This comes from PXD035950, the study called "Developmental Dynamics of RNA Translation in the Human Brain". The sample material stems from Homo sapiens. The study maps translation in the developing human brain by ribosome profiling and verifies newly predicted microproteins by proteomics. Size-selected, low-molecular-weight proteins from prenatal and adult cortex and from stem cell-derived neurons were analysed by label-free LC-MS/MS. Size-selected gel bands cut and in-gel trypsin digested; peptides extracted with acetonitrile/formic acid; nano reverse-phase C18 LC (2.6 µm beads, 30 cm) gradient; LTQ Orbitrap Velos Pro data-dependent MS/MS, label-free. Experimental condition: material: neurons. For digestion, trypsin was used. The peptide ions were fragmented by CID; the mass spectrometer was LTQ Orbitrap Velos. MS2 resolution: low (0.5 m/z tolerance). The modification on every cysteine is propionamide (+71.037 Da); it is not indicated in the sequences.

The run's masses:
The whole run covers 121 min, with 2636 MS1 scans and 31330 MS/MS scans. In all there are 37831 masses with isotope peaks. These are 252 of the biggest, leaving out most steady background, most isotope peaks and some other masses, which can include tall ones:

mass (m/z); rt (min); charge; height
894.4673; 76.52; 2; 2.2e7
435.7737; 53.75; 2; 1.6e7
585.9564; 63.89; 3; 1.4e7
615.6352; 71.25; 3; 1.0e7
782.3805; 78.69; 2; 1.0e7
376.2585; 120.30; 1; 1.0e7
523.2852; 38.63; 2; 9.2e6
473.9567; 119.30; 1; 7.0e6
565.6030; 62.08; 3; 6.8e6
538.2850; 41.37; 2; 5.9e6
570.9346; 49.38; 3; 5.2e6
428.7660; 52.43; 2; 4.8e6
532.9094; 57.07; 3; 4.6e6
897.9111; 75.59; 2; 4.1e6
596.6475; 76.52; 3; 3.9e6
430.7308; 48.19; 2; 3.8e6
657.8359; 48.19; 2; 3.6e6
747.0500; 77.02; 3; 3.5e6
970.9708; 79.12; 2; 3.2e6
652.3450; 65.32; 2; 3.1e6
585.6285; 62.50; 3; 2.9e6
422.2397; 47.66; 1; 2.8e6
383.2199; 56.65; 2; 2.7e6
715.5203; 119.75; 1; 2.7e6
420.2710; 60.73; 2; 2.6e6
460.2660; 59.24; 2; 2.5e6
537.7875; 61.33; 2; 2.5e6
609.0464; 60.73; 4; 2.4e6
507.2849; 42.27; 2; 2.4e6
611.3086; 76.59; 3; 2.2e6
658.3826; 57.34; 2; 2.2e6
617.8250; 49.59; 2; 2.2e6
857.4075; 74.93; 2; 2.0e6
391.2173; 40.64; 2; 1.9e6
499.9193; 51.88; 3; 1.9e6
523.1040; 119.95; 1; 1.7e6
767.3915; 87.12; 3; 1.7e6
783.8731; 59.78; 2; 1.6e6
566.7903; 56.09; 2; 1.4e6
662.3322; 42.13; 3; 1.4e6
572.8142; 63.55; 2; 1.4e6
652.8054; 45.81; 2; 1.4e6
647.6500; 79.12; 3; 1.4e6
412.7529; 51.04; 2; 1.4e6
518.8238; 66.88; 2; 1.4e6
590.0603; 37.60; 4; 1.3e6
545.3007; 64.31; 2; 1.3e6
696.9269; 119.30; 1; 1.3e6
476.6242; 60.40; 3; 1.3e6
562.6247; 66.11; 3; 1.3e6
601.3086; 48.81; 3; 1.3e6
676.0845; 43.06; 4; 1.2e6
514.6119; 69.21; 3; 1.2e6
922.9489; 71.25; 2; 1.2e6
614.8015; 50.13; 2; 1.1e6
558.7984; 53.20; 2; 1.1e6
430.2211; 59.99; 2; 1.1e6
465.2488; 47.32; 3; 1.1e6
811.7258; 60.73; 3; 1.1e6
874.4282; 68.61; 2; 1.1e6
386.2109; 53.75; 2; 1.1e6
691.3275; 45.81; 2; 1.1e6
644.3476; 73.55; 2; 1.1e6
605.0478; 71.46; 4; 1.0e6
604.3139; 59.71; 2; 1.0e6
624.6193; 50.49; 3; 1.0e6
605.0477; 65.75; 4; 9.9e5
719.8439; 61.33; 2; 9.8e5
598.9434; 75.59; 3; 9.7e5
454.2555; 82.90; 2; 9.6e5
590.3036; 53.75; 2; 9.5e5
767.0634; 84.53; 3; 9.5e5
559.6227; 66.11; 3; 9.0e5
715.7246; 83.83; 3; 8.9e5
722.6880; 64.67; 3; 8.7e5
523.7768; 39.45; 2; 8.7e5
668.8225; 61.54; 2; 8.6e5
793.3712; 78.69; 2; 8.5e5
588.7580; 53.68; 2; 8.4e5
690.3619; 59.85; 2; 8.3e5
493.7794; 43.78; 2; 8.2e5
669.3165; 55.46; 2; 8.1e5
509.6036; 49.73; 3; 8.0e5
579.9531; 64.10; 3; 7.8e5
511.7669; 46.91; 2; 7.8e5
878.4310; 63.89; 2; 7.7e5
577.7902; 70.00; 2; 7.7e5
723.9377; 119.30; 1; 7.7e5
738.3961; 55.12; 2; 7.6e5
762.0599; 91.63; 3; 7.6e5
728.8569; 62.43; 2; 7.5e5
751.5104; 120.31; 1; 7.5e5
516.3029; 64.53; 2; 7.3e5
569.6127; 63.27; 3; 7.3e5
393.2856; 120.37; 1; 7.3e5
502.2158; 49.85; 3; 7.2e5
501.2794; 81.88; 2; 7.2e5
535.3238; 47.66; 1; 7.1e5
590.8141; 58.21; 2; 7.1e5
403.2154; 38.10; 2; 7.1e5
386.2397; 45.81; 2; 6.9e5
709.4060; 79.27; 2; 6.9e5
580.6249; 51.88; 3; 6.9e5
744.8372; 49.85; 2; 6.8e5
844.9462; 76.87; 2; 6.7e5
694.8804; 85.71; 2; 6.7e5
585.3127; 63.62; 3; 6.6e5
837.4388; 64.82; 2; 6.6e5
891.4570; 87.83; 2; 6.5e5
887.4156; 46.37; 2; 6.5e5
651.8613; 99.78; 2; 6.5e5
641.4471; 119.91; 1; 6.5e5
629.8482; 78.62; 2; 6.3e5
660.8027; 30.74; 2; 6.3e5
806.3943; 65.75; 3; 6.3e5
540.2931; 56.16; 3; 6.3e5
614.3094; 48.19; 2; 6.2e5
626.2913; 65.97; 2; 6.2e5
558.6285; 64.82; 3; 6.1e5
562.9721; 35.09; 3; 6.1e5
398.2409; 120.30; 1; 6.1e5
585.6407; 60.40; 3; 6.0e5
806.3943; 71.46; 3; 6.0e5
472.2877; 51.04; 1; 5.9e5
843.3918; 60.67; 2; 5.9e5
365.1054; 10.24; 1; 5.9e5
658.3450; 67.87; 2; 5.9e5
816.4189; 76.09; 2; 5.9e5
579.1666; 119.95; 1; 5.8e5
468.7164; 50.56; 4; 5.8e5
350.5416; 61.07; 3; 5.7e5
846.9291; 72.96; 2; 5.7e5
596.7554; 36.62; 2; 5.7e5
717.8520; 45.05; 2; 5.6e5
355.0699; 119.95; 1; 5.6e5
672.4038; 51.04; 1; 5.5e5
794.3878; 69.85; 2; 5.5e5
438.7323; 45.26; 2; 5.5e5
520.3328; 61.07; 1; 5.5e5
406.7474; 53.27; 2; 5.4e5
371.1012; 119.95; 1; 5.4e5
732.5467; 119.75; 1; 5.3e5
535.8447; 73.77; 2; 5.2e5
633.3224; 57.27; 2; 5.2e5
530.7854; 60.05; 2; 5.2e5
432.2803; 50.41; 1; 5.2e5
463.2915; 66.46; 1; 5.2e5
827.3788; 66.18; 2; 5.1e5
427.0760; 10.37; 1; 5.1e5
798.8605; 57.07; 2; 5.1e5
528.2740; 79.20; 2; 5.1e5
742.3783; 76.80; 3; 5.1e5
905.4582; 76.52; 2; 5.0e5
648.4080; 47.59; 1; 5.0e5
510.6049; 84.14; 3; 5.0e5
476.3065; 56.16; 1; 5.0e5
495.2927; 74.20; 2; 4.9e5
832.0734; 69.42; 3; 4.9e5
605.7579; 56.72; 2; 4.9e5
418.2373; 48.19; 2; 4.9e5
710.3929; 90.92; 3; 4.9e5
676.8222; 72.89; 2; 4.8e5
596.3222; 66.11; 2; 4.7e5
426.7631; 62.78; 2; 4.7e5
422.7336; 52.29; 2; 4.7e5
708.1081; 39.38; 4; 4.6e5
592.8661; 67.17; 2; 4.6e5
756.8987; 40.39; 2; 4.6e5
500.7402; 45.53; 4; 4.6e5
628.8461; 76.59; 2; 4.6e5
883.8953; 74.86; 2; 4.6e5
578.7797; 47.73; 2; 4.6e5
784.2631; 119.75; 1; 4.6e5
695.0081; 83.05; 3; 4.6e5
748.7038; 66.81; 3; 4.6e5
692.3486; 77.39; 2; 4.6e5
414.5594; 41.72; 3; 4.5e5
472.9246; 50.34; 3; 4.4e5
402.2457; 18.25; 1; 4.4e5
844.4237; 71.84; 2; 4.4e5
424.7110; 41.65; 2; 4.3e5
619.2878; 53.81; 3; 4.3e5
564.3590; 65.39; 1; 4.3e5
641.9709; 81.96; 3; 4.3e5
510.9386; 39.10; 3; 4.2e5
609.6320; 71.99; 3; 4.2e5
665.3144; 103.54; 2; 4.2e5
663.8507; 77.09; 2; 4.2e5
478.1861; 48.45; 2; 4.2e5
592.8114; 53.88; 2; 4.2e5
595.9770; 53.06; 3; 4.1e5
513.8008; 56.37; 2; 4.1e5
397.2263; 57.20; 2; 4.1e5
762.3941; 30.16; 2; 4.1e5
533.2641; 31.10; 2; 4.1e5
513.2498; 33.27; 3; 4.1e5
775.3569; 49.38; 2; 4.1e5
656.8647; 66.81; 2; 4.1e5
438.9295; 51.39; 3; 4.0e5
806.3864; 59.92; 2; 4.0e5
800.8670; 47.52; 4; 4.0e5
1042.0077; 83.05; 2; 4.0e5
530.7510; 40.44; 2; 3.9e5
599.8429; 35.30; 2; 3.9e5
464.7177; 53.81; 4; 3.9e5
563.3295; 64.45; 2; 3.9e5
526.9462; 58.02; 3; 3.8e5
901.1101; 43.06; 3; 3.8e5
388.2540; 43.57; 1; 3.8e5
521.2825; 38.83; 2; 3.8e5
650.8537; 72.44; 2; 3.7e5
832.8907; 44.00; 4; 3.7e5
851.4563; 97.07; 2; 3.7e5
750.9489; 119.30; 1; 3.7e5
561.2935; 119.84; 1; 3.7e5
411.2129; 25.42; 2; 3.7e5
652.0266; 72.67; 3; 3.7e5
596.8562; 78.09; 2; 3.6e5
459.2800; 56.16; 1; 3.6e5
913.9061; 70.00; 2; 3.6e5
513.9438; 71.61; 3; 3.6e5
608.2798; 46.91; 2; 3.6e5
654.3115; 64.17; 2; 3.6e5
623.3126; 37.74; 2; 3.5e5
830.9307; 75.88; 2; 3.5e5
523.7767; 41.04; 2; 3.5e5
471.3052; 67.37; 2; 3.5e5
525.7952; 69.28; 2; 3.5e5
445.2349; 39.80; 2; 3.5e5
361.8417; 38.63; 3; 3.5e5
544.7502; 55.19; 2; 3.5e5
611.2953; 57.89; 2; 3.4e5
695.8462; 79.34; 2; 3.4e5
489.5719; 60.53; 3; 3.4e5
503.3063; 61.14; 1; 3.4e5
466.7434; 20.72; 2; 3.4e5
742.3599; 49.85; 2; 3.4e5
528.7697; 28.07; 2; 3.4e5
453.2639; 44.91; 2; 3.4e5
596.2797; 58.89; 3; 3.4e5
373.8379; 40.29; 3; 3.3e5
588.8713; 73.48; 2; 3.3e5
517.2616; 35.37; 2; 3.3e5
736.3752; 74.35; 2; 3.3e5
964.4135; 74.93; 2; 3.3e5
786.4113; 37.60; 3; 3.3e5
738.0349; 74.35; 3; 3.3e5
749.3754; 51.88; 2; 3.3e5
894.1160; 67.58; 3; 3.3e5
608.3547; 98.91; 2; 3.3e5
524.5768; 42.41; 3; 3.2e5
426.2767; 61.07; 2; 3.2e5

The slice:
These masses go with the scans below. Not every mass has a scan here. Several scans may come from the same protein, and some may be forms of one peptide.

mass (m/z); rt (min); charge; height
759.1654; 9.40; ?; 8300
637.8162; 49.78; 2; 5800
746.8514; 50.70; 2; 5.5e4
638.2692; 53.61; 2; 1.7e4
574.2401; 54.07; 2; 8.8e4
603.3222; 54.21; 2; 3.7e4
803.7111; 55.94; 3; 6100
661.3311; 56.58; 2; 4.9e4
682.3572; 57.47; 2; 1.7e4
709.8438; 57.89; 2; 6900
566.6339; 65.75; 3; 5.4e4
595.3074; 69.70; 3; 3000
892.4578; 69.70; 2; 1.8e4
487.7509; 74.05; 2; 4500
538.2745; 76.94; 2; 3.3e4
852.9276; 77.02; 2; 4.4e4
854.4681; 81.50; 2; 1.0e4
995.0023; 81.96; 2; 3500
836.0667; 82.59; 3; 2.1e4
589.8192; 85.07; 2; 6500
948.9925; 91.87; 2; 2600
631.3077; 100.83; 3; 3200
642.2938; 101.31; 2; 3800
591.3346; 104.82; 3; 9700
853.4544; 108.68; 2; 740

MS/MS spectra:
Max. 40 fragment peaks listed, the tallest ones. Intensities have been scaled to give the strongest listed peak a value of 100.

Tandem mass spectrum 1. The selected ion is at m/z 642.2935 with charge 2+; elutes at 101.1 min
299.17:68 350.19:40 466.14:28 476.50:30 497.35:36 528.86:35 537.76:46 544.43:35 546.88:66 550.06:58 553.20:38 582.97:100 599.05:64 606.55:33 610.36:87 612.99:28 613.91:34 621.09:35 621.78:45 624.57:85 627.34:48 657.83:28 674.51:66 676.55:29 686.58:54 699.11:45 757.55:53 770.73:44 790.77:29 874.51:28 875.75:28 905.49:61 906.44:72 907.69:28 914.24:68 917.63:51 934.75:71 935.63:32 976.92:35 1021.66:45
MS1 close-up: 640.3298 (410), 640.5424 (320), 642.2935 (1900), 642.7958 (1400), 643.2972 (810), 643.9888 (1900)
Suggested sequence: ANLVEM(ox)LFSED [0.98]
Protein: Thioredoxin domain-containing protein 17 (TXNDC17, Q9BRA2)
Explained peaks:
299.17 68 b3
350.19 40 y3
466.14 28 ?
476.50 30 ?
497.35 36 y4
528.86 35 ?
537.76 46 ?
544.43 35 ?
546.88 66 ?
550.06 58 ?
553.20 38 ?
582.97 100 ?
599.05 64 ?
606.55 33 ?
610.36 87 y5
612.99 28 ?
613.91 34 ?
621.09 35 ?
621.78 45 ?
624.57 85 ?
627.34 48 ?
657.83 28 ?
674.51 66 b6
676.55 29 ?
686.58 54 ?
699.11 45 ?
757.55 53 y6
770.73 44 ?
790.77 29 ?
874.51 28 ?
875.75 28 ?
905.49 61 ?
906.44 72 ?
907.69 28 ?
914.24 68 ?
917.63 51 ?
934.75 71 b8
935.63 32 b8 M+1
976.92 35 ?
1021.66 45 b9

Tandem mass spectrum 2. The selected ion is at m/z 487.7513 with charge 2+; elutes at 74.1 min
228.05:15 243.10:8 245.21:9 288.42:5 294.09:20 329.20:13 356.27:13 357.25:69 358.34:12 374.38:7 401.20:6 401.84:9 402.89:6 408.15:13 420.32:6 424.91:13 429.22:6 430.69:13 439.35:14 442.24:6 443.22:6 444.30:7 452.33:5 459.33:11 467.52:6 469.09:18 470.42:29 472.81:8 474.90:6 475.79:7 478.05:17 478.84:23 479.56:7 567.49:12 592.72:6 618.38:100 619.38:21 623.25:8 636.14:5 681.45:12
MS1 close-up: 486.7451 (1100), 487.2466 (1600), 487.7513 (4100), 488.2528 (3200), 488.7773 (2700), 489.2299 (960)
Suggested sequence: GGLEPINFQ [0.95]
Protein: Ovalbumin (SERPINB14, P01012, Gallus gallus), a common contaminant
Explained peaks:
228.05 15 b3
243.10 8 ?
245.21 9 ?
288.42 5 ?
294.09 20 y2
329.20 13 ?
356.27 13 ?
357.25 69 b4
358.34 12 b4 M+1
374.38 7 ?
401.20 6 ?
401.84 9 ?
402.89 6 ?
408.15 13 y3
420.32 6 ?
424.91 13 ?
429.22 6 ?
430.69 13 ?
439.35 14 ?
442.24 6 ?
443.22 6 ?
444.30 7 ?
452.33 5 ?
459.33 11 ?
467.52 6 ?
469.09 18 ?
470.42 29 ?
472.81 8 ?
474.90 6 ?
475.79 7 ?
478.05 17 ?
478.84 23 p-H2O++
479.56 7 ?
567.49 12 b6
592.72 6 ?
618.38 100 y5
619.38 21 y5 M+1
623.25 8 ?
636.14 5 ?
681.45 12 b7

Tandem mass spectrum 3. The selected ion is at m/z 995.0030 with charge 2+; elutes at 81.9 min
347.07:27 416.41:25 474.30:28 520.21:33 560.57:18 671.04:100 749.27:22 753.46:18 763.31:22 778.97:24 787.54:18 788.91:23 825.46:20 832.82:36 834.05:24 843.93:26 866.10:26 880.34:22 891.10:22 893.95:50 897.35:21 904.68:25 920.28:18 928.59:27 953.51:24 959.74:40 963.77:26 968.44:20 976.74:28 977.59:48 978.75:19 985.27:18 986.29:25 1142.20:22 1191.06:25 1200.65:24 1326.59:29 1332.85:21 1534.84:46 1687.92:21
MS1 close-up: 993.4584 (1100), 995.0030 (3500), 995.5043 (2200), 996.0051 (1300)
Suggested sequence: NVLQPSSVDSQTAM(ox)VLVNA [0.60]
Protein: Ovalbumin (SERPINB14, P01012, Gallus gallus), a common contaminant, if the peptide is right
Explained peaks:
347.07 27 ?
416.41 25 y4
474.30 28 ?
520.21 33 ?
560.57 18 ?
671.04 100 ?
749.27 22 ?
753.46 18 ?
763.31 22 ?
778.97 24 ?
787.54 18 ?
788.91 23 ?
825.46 20 b8
832.82 36 ?
834.05 24 ?
843.93 26 ?
866.10 26 ?
880.34 22 ?
891.10 22 ?
893.95 50 ?
897.35 21 ?
904.68 25 ?
920.28 18 ?
928.59 27 ?
953.51 24 ?
959.74 40 ?
963.77 26 ?
968.44 20 ?
976.74 28 ?
977.59 48 ?
978.75 19 ?
985.27 18 ?
986.29 25 p-H2O++
1142.20 22 ?
1191.06 25 ?
1200.65 24 ?
1326.59 29 ?
1332.85 21 y13-H2O
1534.84 46 y15
1687.92 21 ?

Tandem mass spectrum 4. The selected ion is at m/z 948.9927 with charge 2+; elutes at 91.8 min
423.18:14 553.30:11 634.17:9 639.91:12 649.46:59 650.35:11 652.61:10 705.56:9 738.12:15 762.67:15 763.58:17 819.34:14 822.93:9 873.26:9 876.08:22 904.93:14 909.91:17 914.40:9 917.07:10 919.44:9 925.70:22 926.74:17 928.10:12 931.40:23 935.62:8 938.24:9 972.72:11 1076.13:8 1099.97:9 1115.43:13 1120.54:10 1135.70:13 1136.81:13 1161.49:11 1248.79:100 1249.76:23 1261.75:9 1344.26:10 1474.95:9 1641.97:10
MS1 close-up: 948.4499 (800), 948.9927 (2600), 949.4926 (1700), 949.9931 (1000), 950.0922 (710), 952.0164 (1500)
Suggested sequence: LYAEERYPILPEYLQ [0.99]
Protein: Ovalbumin (SERPINB14, P01012, Gallus gallus), a common contaminant
Explained peaks:
423.18 14 y3
553.30 11 ?
634.17 9 ?
639.91 12 ?
649.46 59 y5
650.35 11 y5 M+1
652.61 10 ?
705.56 9 ?
738.12 15 b12++
762.67 15 y6 or b6
763.58 17 ?
819.34 14 ?
822.93 9 ?
873.26 9 ?
876.08 22 b14++
904.93 14 ?
909.91 17 ?
914.40 9 ?
917.07 10 ?
919.44 9 ?
925.70 22 b7
926.74 17 ?
928.10 12 ?
931.40 23 ?
935.62 8 ?
938.24 9 ?
972.72 11 y8
1076.13 8 ?
1099.97 9 ?
1115.43 13 ?
1120.54 10 ?
1135.70 13 y9 or b9
1136.81 13 ?
1161.49 11 ?
1248.79 100 b10
1249.76 23 b10 M+1
1261.75 9 ?
1344.26 10 ?
1474.95 9 b12
1641.97 10 ?

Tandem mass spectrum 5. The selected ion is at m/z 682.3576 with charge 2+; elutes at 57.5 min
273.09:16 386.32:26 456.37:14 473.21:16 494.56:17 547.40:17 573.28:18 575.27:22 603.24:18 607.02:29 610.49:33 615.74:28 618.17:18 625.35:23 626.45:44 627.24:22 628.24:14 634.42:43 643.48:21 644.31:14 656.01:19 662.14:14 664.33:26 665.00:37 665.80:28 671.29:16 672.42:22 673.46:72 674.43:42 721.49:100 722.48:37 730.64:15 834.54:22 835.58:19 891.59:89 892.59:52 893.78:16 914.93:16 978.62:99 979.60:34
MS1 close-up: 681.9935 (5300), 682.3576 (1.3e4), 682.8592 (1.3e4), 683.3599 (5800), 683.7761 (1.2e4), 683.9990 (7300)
Suggested sequence: SANLSGISSAESLK [0.99]
Protein: Ovalbumin (SERPINB14, P01012, Gallus gallus), a common contaminant
Explained peaks:
273.09 16 b3
386.32 26 b4
456.37 14 b5-NH3
473.21 16 b5
494.56 17 ?
547.40 17 y5
573.28 18 ?
575.27 22 ?
603.24 18 ?
607.02 29 ?
610.49 33 ?
615.74 28 ?
618.17 18 ?
625.35 23 b7-H2O
626.45 44 b7-NH3
627.24 22 ?
628.24 14 ?
634.42 43 y6
643.48 21 b7
644.31 14 ?
656.01 19 ?
662.14 14 ?
664.33 26 ?
665.00 37 ?
665.80 28 ?
671.29 16 ?
672.42 22 ?
673.46 72 p-H2O++
674.43 42 ?
721.49 100 y7
722.48 37 y7 M+1
730.64 15 ?
834.54 22 y8
835.58 19 ?
891.59 89 y9
892.59 52 y9 M+1
893.78 16 ?
914.93 16 ?
978.62 99 y10
979.60 34 y10 M+1

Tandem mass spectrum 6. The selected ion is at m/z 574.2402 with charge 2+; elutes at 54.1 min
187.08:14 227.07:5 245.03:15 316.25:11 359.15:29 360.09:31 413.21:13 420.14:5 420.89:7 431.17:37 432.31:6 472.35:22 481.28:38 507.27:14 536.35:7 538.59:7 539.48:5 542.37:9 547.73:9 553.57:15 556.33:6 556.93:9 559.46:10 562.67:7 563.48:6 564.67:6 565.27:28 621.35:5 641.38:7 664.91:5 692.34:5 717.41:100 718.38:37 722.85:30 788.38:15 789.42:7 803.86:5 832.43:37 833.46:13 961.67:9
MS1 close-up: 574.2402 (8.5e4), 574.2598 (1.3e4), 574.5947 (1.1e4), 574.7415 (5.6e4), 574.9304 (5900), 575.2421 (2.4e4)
Suggested sequence: ADEDPIM(ox)GFH [0.99]
Protein: Nuclear transport factor 2 (NUTF2, P61970)
Explained peaks:
187.08 14 b2
227.07 5 ?
245.03 15 ?
316.25 11 b3
359.15 29 y6++
360.09 31 y3
413.21 13 b4-H2O
420.14 5 ?
420.89 7 ?
431.17 37 b4
432.31 6 b4 M+1
472.35 22 y8-H2O++
481.28 38 y8++
507.27 14 y4
536.35 7 ?
538.59 7 ?
539.48 5 ?
542.37 9 ?
547.73 9 ?
553.57 15 ?
556.33 6 ?
556.93 9 ?
559.46 10 ?
562.67 7 ?
563.48 6 ?
564.67 6 ?
565.27 28 p-H2O++
621.35 5 ?
641.38 7 b6
664.91 5 ?
692.34 5 ?
717.41 100 y6
718.38 37 y6 M+1
722.85 30 ?
788.38 15 b7
789.42 7 b7 M+1
803.86 5 ?
832.43 37 y7
833.46 13 y7 M+1
961.67 9 ?

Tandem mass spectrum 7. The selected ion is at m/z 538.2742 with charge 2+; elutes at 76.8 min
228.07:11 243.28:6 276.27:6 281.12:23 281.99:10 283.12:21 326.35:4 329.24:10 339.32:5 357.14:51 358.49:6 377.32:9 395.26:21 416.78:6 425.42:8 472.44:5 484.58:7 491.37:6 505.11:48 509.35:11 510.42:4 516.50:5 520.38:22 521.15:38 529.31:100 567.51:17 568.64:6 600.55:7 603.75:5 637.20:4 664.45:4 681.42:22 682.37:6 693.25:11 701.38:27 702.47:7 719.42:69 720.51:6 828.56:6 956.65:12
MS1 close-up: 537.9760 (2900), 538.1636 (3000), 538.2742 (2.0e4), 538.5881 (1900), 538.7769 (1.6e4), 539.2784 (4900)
Compared with scan 2, the neutral mass is about 101.05 Da heavier. Recurring here: scan 2's b3, b4, b6 and b7. Shifted by that mass: scan 2's y2 to 395.26 (y3 here), y3 to 509.35 (y4 here), y5 to 719.42 (y6 here).
Suggested sequence: GGLEPINFQT [0.99]
Protein: Ovalbumin (SERPINB14, P01012, Gallus gallus), a common contaminant
Explained peaks:
228.07 11 b3
243.28 6 ?
276.27 6 ?
281.12 23 ?
281.99 10 ?
283.12 21 ?
326.35 4 ?
329.24 10 a4
339.32 5 b4-H2O
357.14 51 b4
358.49 6 ?
377.32 9 y3-H2O
395.26 21 y3
416.78 6 ?
425.42 8 ?
472.44 5 ?
484.58 7 ?
491.37 6 y4-H2O
505.11 48 ?
509.35 11 y4
510.42 4 y4 M+1
516.50 5 ?
520.38 22 ?
521.15 38 ?
529.31 100 p-H2O++
567.51 17 b6
568.64 6 b6 M+1
600.55 7 ?
603.75 5 ?
637.20 4 ?
664.45 4 b7-NH3
681.42 22 b7
682.37 6 b7 M+1
693.25 11 ?
701.38 27 y6-H2O
702.47 7 ?
719.42 69 y6
720.51 6 y6 M+1
828.56 6 b8
956.65 12 b9

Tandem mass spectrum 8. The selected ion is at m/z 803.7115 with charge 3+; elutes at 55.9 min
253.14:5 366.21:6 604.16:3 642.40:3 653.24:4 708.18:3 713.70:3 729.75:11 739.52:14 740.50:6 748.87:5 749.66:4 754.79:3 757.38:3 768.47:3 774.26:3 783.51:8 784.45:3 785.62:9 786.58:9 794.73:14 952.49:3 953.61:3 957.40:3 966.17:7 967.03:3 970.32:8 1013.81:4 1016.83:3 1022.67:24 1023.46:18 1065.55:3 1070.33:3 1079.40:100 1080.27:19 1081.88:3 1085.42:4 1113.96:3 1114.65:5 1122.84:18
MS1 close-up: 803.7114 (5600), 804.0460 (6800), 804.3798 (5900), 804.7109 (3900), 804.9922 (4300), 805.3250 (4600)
Suggested sequence: IQHSITAQDHQPTPDSCIISM(ox) [0.90]
Protein: Nuclear transport factor 2 (NUTF2, P61970)
Explained peaks:
253.14 5 y2
366.21 6 y3
604.16 3 ?
642.40 3 ?
653.24 4 y5
708.18 3 ?
713.70 3 ?
729.75 11 b13++
739.52 14 ?
740.50 6 ?
748.87 5 ?
749.66 4 ?
754.79 3 ?
757.38 3 ?
768.47 3 ?
774.26 3 ?
783.51 8 ?
784.45 3 ?
785.62 9 ?
786.58 9 ?
794.73 14 ?
952.49 3 y8
953.61 3 ?
957.40 3 ?
966.17 7 b17++
967.03 3 ?
970.32 8 ?
1013.81 4 ?
1016.83 3 ?
1022.67 24 b18++
1023.46 18 ?
1065.55 3 ?
1070.33 3 ?
1079.40 100 b19++
1080.27 19 ?
1081.88 3 ?
1085.42 4 ?
1113.96 3 ?
1114.65 5 ?
1122.84 18 b20++

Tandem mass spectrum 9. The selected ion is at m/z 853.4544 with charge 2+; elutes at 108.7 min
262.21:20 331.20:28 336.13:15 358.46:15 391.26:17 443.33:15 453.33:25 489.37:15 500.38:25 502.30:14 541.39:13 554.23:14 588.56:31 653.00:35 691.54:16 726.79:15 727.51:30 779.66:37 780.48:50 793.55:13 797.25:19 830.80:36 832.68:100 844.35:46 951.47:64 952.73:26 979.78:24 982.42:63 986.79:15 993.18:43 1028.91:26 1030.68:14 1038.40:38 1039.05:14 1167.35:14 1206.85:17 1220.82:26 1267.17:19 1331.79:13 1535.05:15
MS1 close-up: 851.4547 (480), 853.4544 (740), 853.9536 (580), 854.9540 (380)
Suggested sequence: no reliable match

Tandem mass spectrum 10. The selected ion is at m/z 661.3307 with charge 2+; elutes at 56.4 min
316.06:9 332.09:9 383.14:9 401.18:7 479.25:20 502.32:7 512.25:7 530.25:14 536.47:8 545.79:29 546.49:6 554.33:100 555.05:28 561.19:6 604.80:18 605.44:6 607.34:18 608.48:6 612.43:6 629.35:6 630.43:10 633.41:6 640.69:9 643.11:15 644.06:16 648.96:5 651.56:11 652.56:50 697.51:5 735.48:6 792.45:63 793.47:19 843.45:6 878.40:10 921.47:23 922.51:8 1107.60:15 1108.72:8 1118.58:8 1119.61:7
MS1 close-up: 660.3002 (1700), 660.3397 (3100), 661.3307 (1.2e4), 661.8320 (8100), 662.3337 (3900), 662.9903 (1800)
Suggested sequence: LTWEGQQFQGK [0.99]
Protein: Nuclear transport factor 2 (NUTF2, P61970)
Explained peaks:
316.06 9 ?
332.09 9 y3
383.14 9 b3-H2O
401.18 7 b3
479.25 20 y4
502.32 7 a4
512.25 7 b4-H2O
530.25 14 b4
536.47 8 ?
545.79 29 ?
546.49 6 ?
554.33 100 y9++
555.05 28 ?
561.19 6 ?
604.80 18 y10++
605.44 6 ?
607.34 18 y5
608.48 6 y5 M+1
612.43 6 ?
629.35 6 ?
630.43 10 ?
633.41 6 ?
640.69 9 ?
643.11 15 ?
644.06 16 ?
648.96 5 ?
651.56 11 ?
652.56 50 p-H2O++
697.51 5 ?
735.48 6 y6
792.45 63 y7
793.47 19 y7 M+1
843.45 6 b7
878.40 10 ?
921.47 23 y8
922.51 8 y8 M+1
1107.60 15 y9
1108.72 8 y9 M+1
1118.58 8 b9
1119.61 7 b9 M+1

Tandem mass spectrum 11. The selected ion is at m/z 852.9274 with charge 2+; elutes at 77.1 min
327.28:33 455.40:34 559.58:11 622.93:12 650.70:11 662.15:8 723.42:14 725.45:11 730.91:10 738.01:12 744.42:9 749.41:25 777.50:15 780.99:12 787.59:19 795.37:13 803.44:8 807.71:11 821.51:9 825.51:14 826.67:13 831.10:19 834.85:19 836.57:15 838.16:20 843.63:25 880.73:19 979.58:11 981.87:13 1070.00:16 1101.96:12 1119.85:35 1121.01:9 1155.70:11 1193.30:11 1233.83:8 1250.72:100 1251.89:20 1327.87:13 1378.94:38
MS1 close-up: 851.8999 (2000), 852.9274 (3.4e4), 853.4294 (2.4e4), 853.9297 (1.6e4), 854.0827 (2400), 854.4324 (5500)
Suggested sequence: NVLQPSSVDSQTAM(ox)VL [0.90]
Protein: Ovalbumin (SERPINB14, P01012, Gallus gallus), a common contaminant
Explained peaks:
327.28 33 b3
455.40 34 b4
559.58 11 ?
622.93 12 ?
650.70 11 ?
662.15 8 ?
723.42 14 ?
725.45 11 ?
730.91 10 ?
738.01 12 ?
744.42 9 ?
749.41 25 ?
777.50 15 ?
780.99 12 ?
787.59 19 ?
795.37 13 ?
803.44 8 ?
807.71 11 ?
821.51 9 ?
825.51 14 b8
826.67 13 ?
831.10 19 ?
834.85 19 ?
836.57 15 ?
838.16 20 ?
843.63 25 ?
880.73 19 y8
979.58 11 y9
981.87 13 ?
1070.00 16 ?
1101.96 12 ?
1119.85 35 ?
1121.01 9 ?
1155.70 11 b11
1193.30 11 ?
1233.83 8 ?
1250.72 100 y12
1251.89 20 y12 M+1
1327.87 13 b13
1378.94 38 y13

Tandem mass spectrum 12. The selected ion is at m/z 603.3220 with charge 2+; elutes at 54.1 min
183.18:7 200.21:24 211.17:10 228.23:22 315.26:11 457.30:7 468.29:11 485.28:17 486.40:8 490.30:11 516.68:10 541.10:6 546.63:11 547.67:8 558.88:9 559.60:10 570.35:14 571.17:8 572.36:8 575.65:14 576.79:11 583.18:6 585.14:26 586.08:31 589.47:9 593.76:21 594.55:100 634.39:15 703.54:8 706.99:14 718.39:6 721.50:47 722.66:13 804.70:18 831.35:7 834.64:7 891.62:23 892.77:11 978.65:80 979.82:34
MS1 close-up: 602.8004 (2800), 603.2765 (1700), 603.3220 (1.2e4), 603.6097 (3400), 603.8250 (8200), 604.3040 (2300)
Against scan 5, the neutral mass is about 158.07 Da lighter. Recurring here: that scan's y6, y7, y8, y9 and y10. Moved by the same mass: scan 5's b4 to 228.23 (b2 here), b5 to 315.26 (b3 here), b7 to 485.28 (b5 here).
Suggested sequence: NLSGISSAESLK [0.99]
Protein: Ovalbumin (SERPINB14, P01012, Gallus gallus), a common contaminant
Explained peaks:
183.18 7 ?
200.21 24 a2
211.17 10 b2-NH3
228.23 22 b2
315.26 11 b3
457.30 7 a5
468.29 11 b5-NH3
485.28 17 b5
486.40 8 ?
490.30 11 ?
516.68 10 ?
541.10 6 ?
546.63 11 y11++
547.67 8 ?
558.88 9 ?
559.60 10 ?
570.35 14 ?
571.17 8 ?
572.36 8 b6
575.65 14 ?
576.79 11 ?
583.18 6 ?
585.14 26 ?
586.08 31 ?
589.47 9 ?
593.76 21 ?
594.55 100 p-H2O++
634.39 15 y6
703.54 8 y7-H2O
706.99 14 ?
718.39 6 ?
721.50 47 y7
722.66 13 y7 M+1
804.70 18 ?
831.35 7 ?
834.64 7 y8
891.62 23 y9
892.77 11 y9 M+1
978.65 80 y10
979.82 34 y10 M+1

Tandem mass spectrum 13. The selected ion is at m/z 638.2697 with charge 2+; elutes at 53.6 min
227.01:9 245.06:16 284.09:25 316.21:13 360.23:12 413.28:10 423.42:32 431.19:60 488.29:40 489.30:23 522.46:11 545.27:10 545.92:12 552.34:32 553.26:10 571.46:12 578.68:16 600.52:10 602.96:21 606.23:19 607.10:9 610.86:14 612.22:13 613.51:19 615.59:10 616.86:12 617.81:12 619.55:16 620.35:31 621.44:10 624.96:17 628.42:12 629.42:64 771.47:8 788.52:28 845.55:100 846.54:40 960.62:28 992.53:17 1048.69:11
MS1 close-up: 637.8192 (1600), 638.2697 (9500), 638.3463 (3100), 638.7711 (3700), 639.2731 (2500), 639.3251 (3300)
Against scan 6, the neutral mass is about 128.06 Da heavier. Shared peaks include scan 6's b3 and b7. Moved by the same mass, divided by the ion's charge: that scan's y3 to 488.29 (y4 here), y6 to 845.55 (y7 here), y6++ to 423.42 (y7++ here), y7 to 960.62 (y8 here), y8++ to 545.27 (y9++ here).
Suggested sequence: ADEDPIM(ox)GFHQ [0.98]
Protein: Nuclear transport factor 2 (NUTF2, P61970)
Explained peaks:
227.01 9 ?
245.06 16 ?
284.09 25 y2
316.21 13 b3
360.23 12 ?
413.28 10 b4-H2O or y3-H2O
423.42 32 y7++
431.19 60 b4 or y3
488.29 40 y4
489.30 23 ?
522.46 11 ?
545.27 10 y9++
545.92 12 ?
552.34 32 ?
553.26 10 ?
571.46 12 ?
578.68 16 ?
600.52 10 ?
602.96 21 y10++
606.23 19 ?
607.10 9 ?
610.86 14 ?
612.22 13 ?
613.51 19 ?
615.59 10 ?
616.86 12 ?
617.81 12 ?
619.55 16 ?
620.35 31 ?
621.44 10 ?
624.96 17 ?
628.42 12 ?
629.42 64 p-H2O++
771.47 8 ?
788.52 28 b7
845.55 100 y7
846.54 40 y7 M+1
960.62 28 y8
992.53 17 b9
1048.69 11 ?

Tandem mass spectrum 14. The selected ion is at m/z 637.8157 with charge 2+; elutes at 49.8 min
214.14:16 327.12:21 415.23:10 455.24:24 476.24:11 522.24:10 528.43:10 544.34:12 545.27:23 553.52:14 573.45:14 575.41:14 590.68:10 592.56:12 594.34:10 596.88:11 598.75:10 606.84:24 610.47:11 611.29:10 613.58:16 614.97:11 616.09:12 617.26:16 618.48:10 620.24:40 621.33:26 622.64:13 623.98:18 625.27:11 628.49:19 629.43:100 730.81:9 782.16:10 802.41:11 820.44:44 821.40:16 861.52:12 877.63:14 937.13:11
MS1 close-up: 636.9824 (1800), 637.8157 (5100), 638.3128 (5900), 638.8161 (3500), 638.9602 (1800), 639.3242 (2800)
Suggested sequence: NVLQPSSVDSQT [0.35]
Protein: Ovalbumin (SERPINB14, P01012, Gallus gallus), a common contaminant, if the peptide is right
Explained peaks:
214.14 16 b2
327.12 21 b3
415.23 10 ?
455.24 24 b4
476.24 11 ?
522.24 10 ?
528.43 10 ?
544.34 12 ?
545.27 23 ?
553.52 14 ?
573.45 14 ?
575.41 14 ?
590.68 10 ?
592.56 12 ?
594.34 10 ?
596.88 11 ?
598.75 10 ?
606.84 24 ?
610.47 11 ?
611.29 10 ?
613.58 16 ?
614.97 11 ?
616.09 12 ?
617.26 16 ?
618.48 10 ?
620.24 40 ?
621.33 26 ?
622.64 13 ?
623.98 18 ?
625.27 11 ?
628.49 19 ?
629.43 100 ?
730.81 9 ?
782.16 10 ?
802.41 11 y8-H2O
820.44 44 y8
821.40 16 y8 M+1
861.52 12 ?
877.63 14 ?
937.13 11 ?

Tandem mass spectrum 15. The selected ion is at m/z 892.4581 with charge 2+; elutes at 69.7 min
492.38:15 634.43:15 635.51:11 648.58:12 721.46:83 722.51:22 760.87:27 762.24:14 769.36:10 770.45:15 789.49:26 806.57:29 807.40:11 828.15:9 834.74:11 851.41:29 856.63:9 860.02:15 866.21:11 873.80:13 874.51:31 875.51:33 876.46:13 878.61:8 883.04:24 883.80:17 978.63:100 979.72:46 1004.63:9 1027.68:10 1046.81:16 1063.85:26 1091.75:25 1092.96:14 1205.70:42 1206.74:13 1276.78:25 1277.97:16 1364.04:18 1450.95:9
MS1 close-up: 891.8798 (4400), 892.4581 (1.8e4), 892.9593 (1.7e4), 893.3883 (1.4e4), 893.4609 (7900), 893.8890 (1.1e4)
Against scan 5, this peptide measures about 420.20 Da heavier. The peaks in common include scan 5's y6, y7 and y10. Shifted by that mass: that scan's b4 to 806.57 (b8 here).
Suggested sequence: VFSSSANLSGISSAESLK [0.99]
Protein: Ovalbumin (SERPINB14, P01012, Gallus gallus), a common contaminant
Explained peaks:
492.38 15 ?
634.43 15 y6
635.51 11 ?
648.58 12 ?
721.46 83 y7
722.51 22 y7 M+1
760.87 27 ?
762.24 14 ?
769.36 10 ?
770.45 15 ?
789.49 26 b8-NH3
806.57 29 b8
807.40 11 b8 M+1
828.15 9 ?
834.74 11 ?
851.41 29 ?
856.63 9 ?
860.02 15 ?
866.21 11 ?
873.80 13 ?
874.51 31 y9-NH3
875.51 33 b9-H2O
876.46 13 b9-H2O M+1
878.61 8 ?
883.04 24 ?
883.80 17 ?
978.63 100 y10
979.72 46 y10 M+1
1004.63 9 ?
1027.68 10 ?
1046.81 16 ?
1063.85 26 ?
1091.75 25 y11
1092.96 14 ?
1205.70 42 y12
1206.74 13 y12 M+1
1276.78 25 y13
1277.97 16 y13 M+1
1364.04 18 ?
1450.95 9 y15

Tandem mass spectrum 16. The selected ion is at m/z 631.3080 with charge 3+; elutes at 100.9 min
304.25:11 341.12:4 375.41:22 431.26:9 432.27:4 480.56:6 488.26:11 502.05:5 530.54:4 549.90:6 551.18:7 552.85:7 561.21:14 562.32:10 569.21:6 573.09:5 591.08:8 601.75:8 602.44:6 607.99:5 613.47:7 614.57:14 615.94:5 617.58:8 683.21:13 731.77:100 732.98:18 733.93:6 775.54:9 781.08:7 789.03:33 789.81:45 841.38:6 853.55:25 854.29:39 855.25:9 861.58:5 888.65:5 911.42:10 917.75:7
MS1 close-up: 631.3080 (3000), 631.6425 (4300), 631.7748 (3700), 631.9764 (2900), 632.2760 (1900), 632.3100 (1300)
Against scan 13, the neutral mass is about 616.38 Da heavier. Shifted by that mass, divided by the ion's charge: that scan's y7++ to 731.77 (y12++ here), y9++ to 853.55 (y14++ here), y10++ to 911.42 (y15++ here).
Suggested sequence: ADEDPIMGFHQMFLLK [0.90]
Protein: Nuclear transport factor 2 (NUTF2, P61970)
Explained peaks:
304.25 11 ?
341.12 4 ?
375.41 22 ?
431.26 9 b4
432.27 4 ?
480.56 6 ?
488.26 11 y12+++
502.05 5 ?
530.54 4 ?
549.90 6 ?
551.18 7 ?
552.85 7 ?
561.21 14 y9++
562.32 10 ?
569.21 6 ?
573.09 5 ?
591.08 8 ?
601.75 8 ?
602.44 6 ?
607.99 5 ?
613.47 7 ?
614.57 14 ?
615.94 5 ?
617.58 8 ?
683.21 13 y11++
731.77 100 y12++
732.98 18 ?
733.93 6 ?
775.54 9 ?
781.08 7 ?
789.03 33 y13++
789.81 45 ?
841.38 6 ?
853.55 25 y14++
854.29 39 ?
855.25 9 ?
861.58 5 ?
888.65 5 ?
911.42 10 y15++
917.75 7 ?

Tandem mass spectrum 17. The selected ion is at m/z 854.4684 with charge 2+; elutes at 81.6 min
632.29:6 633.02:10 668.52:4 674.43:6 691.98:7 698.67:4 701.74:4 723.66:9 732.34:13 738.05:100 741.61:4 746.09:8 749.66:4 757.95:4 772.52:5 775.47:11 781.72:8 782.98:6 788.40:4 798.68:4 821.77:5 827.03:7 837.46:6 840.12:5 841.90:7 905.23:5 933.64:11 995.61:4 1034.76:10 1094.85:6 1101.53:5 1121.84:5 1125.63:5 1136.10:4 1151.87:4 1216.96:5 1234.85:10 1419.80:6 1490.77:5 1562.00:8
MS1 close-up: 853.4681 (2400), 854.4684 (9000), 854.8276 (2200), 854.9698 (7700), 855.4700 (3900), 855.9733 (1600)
Suggested sequence: LIPPPGGTSLTSLGQAAQ [0.90]
Protein: NADH dehydrogenase [ubiquinone] 1 alpha subcomplex assembly factor 3 (NDUFAF3, Q9BU61)
Explained peaks:
632.29 6 b7
633.02 10 ?
668.52 4 ?
674.43 6 y7
691.98 7 ?
698.67 4 ?
701.74 4 ?
723.66 9 ?
732.34 13 ?
738.05 100 ?
741.61 4 ?
746.09 8 ?
749.66 4 ?
757.95 4 ?
772.52 5 ?
775.47 11 y8
781.72 8 ?
782.98 6 ?
788.40 4 ?
798.68 4 ?
821.77 5 ?
827.03 7 ?
837.46 6 ?
840.12 5 ?
841.90 7 ?
905.23 5 ?
933.64 11 b10
995.61 4 ?
1034.76 10 b11
1094.85 6 ?
1101.53 5 ?
1121.84 5 b12
1125.63 5 ?
1136.10 4 ?
1151.87 4 ?
1216.96 5 b13-H2O
1234.85 10 b13
1419.80 6 b15
1490.77 5 b16
1562.00 8 b17

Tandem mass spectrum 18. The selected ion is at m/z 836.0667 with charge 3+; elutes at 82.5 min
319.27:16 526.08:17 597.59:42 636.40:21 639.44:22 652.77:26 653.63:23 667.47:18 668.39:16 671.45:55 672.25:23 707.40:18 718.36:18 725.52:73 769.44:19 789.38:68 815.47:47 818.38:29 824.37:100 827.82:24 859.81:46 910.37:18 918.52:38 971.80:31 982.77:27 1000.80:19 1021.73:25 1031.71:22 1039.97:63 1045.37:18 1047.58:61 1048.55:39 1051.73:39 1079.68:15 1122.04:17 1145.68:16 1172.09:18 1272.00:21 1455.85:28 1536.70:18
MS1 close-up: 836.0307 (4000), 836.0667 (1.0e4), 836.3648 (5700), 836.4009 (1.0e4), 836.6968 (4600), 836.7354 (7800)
Suggested sequence: LLDSLEPPGEPGPSTNIPENDTVD [0.60]
Protein: Protein TFG (TFG, Q92734), if the peptide is right
Explained peaks:
319.27 16 ?
526.08 17 ?
597.59 42 ?
636.40 21 ?
639.44 22 ?
652.77 26 ?
653.63 23 ?
667.47 18 ?
668.39 16 ?
671.45 55 b6
672.25 23 b6 M+1
707.40 18 ?
718.36 18 ?
725.52 73 ?
769.44 19 ?
789.38 68 y7
815.47 47 ?
818.38 29 ?
824.37 100 ?
827.82 24 ?
859.81 46 b17++
910.37 18 ?
918.52 38 ?
971.80 31 ?
982.77 27 ?
1000.80 19 ?
1021.73 25 ?
1031.71 22 ?
1039.97 63 ?
1045.37 18 ?
1047.58 61 ?
1048.55 39 ?
1051.73 39 b10
1079.68 15 ?
1122.04 17 ?
1145.68 16 ?
1172.09 18 ?
1272.00 21 ?
1455.85 28 y14
1536.70 18 ?

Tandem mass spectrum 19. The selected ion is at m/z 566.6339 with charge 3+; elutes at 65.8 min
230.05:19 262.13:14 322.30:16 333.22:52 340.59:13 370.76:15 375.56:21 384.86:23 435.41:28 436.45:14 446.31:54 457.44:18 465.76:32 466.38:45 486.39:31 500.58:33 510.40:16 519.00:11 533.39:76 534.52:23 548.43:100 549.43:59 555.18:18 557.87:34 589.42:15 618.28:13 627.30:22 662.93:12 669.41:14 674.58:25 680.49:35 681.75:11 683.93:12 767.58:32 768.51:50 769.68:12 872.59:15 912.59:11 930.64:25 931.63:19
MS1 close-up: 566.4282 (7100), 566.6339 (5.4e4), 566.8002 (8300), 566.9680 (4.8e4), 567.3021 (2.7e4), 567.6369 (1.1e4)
Suggested sequence: ITKPNDVYSFSLASR [0.99]
Protein: Ovalbumin (SERPINB14, P01012, Gallus gallus), a common contaminant
Explained peaks:
230.05 19 ?
262.13 14 y2
322.30 16 ?
333.22 52 y3
340.59 13 ?
370.76 15 ?
375.56 21 ?
384.86 23 ?
435.41 28 ?
436.45 14 ?
446.31 54 y4
457.44 18 ?
465.76 32 y8++
466.38 45 ?
486.39 31 ?
500.58 33 ?
510.40 16 ?
519.00 11 ?
533.39 76 y5
534.52 23 y5 M+1
548.43 100 ?
549.43 59 ?
555.18 18 ?
557.87 34 ?
589.42 15 ?
618.28 13 ?
627.30 22 b11++
662.93 12 ?
669.41 14 b6
674.58 25 b12-H2O++
680.49 35 y6
681.75 11 ?
683.93 12 ?
767.58 32 y7
768.51 50 b7
769.68 12 b7 M+1
872.59 15 ?
912.59 11 ?
930.64 25 y8
931.63 19 ?

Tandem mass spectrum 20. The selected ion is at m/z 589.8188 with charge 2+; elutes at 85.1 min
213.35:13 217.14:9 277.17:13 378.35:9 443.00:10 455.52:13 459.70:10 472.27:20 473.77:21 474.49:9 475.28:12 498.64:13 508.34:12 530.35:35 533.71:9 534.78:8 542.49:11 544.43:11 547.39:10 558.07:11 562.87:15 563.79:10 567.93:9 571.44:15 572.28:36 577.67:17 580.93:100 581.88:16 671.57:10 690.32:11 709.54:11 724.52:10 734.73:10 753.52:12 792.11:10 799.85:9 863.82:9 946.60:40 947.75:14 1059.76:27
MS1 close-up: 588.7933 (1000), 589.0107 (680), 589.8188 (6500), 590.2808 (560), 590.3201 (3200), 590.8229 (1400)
Suggested sequence: VLLESEQFLT [0.99]
Protein: Signal recognition particle 14 kDa protein (SRP14, P37108)
Explained peaks:
213.35 13 b2
217.14 9 ?
277.17 13 ?
378.35 9 ?
443.00 10 ?
455.52 13 b4
459.70 10 ?
472.27 20 ?
473.77 21 ?
474.49 9 ?
475.28 12 ?
498.64 13 ?
508.34 12 y4
530.35 35 ?
533.71 9 ?
534.78 8 ?
542.49 11 b5
544.43 11 ?
547.39 10 ?
558.07 11 ?
562.87 15 ?
563.79 10 ?
567.93 9 ?
571.44 15 ?
572.28 36 ?
577.67 17 ?
580.93 100 p-H2O++
581.88 16 ?
671.57 10 b6
690.32 11 ?
709.54 11 ?
724.52 10 y6
734.73 10 ?
753.52 12 ?
792.11 10 ?
799.85 9 ?
863.82 9 ?
946.60 40 b8
947.75 14 b8 M+1
1059.76 27 b9

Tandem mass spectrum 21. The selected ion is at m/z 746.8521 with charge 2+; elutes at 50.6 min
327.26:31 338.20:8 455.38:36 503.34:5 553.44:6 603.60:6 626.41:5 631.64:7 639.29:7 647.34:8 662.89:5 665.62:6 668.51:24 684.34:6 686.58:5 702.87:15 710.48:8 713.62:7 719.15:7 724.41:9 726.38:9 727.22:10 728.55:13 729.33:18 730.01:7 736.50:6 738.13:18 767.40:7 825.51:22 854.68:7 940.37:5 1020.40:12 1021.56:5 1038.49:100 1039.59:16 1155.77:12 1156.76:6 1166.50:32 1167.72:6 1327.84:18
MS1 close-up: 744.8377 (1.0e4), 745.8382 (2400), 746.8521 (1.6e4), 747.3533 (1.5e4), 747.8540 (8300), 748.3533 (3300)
Against scan 11, this peptide measures about 212.15 Da lighter. Recurring here: scan 11's b3, b4, b8, b11 and b13. Moved by the same mass: scan 11's y8 to 668.51 (y6 here), y9 to 767.40 (y7 here), y12 to 1038.49 (y10 here), y13 to 1166.50 (y11 here).
Suggested sequence: NVLQPSSVDSQTAM(ox) [0.99]
Protein: Ovalbumin (SERPINB14, P01012, Gallus gallus), a common contaminant
Explained peaks:
327.26 31 b3
338.20 8 y3
455.38 36 b4
503.34 5 ?
553.44 6 y5
603.60 6 ?
626.41 5 ?
631.64 7 ?
639.29 7 b6
647.34 8 ?
662.89 5 ?
665.62 6 ?
668.51 24 y6
684.34 6 ?
686.58 5 ?
702.87 15 ?
710.48 8 ?
713.62 7 ?
719.15 7 ?
724.41 9 ?
726.38 9 b7
727.22 10 ?
728.55 13 ?
729.33 18 ?
730.01 7 ?
736.50 6 ?
738.13 18 p-H2O++
767.40 7 y7
825.51 22 b8
854.68 7 ?
940.37 5 b9
1020.40 12 y10-H2O
1021.56 5 ?
1038.49 100 y10
1039.59 16 y10 M+1
1155.77 12 b11
1156.76 6 b11 M+1
1166.50 32 y11
1167.72 6 ?
1327.84 18 b13

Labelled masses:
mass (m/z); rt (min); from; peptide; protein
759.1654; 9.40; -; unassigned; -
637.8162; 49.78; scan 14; NVLQPSSVDSQT (only a guess); SERPINB14 of Gallus gallus, a contaminant, if the peptide is right
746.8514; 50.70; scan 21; NVLQPSSVDSQTAM(ox); SERPINB14 of Gallus gallus, a contaminant
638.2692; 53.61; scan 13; ADEDPIM(ox)GFHQ; NUTF2
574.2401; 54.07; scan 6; ADEDPIM(ox)GFH; NUTF2
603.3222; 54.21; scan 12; NLSGISSAESLK; SERPINB14 of Gallus gallus, a contaminant
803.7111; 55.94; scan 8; IQHSITAQDHQPTPDSCIISM(ox); NUTF2
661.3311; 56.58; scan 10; LTWEGQQFQGK; NUTF2
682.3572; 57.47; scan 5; SANLSGISSAESLK; SERPINB14 of Gallus gallus, a contaminant
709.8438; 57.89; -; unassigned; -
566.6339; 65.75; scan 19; ITKPNDVYSFSLASR; SERPINB14 of Gallus gallus, a contaminant
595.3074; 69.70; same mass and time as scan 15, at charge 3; VFSSSANLSGISSAESLK; SERPINB14 of Gallus gallus, a contaminant
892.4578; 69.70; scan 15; VFSSSANLSGISSAESLK; SERPINB14 of Gallus gallus, a contaminant
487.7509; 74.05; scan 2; GGLEPINFQ; SERPINB14 of Gallus gallus, a contaminant
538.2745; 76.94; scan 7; GGLEPINFQT; SERPINB14 of Gallus gallus, a contaminant
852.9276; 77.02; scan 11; NVLQPSSVDSQTAM(ox)VL; SERPINB14 of Gallus gallus, a contaminant
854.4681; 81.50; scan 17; LIPPPGGTSLTSLGQAAQ; NDUFAF3
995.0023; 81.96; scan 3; NVLQPSSVDSQTAM(ox)VLVNA (uncertain); SERPINB14 of Gallus gallus, a contaminant, if the peptide is right
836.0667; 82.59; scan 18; LLDSLEPPGEPGPSTNIPENDTVD (uncertain); TFG, if the peptide is right
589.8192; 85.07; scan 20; VLLESEQFLT; SRP14
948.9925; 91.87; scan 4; LYAEERYPILPEYLQ; SERPINB14 of Gallus gallus, a contaminant
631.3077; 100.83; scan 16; ADEDPIMGFHQMFLLK; NUTF2
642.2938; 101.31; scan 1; ANLVEM(ox)LFSED; TXNDC17
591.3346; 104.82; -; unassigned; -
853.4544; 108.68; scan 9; unassigned; -

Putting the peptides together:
- Scans 2, 4, 5, 7, 11, 12, 15, 19 and 21: 9 peptides of Ovalbumin (SERPINB14, P01012, Gallus gallus), a common contaminant. These scans cover residues 91-120, 128-137, 160-175 and 306-323 of its 386 residues. Scans 3 and 14 may belong here too.
- Scans 6, 8, 10, 13 and 16: 5 peptides of Nuclear transport factor 2 (NUTF2, P61970). These scans cover residues 39-49, 64-84 and 91-106 of its 127 residues.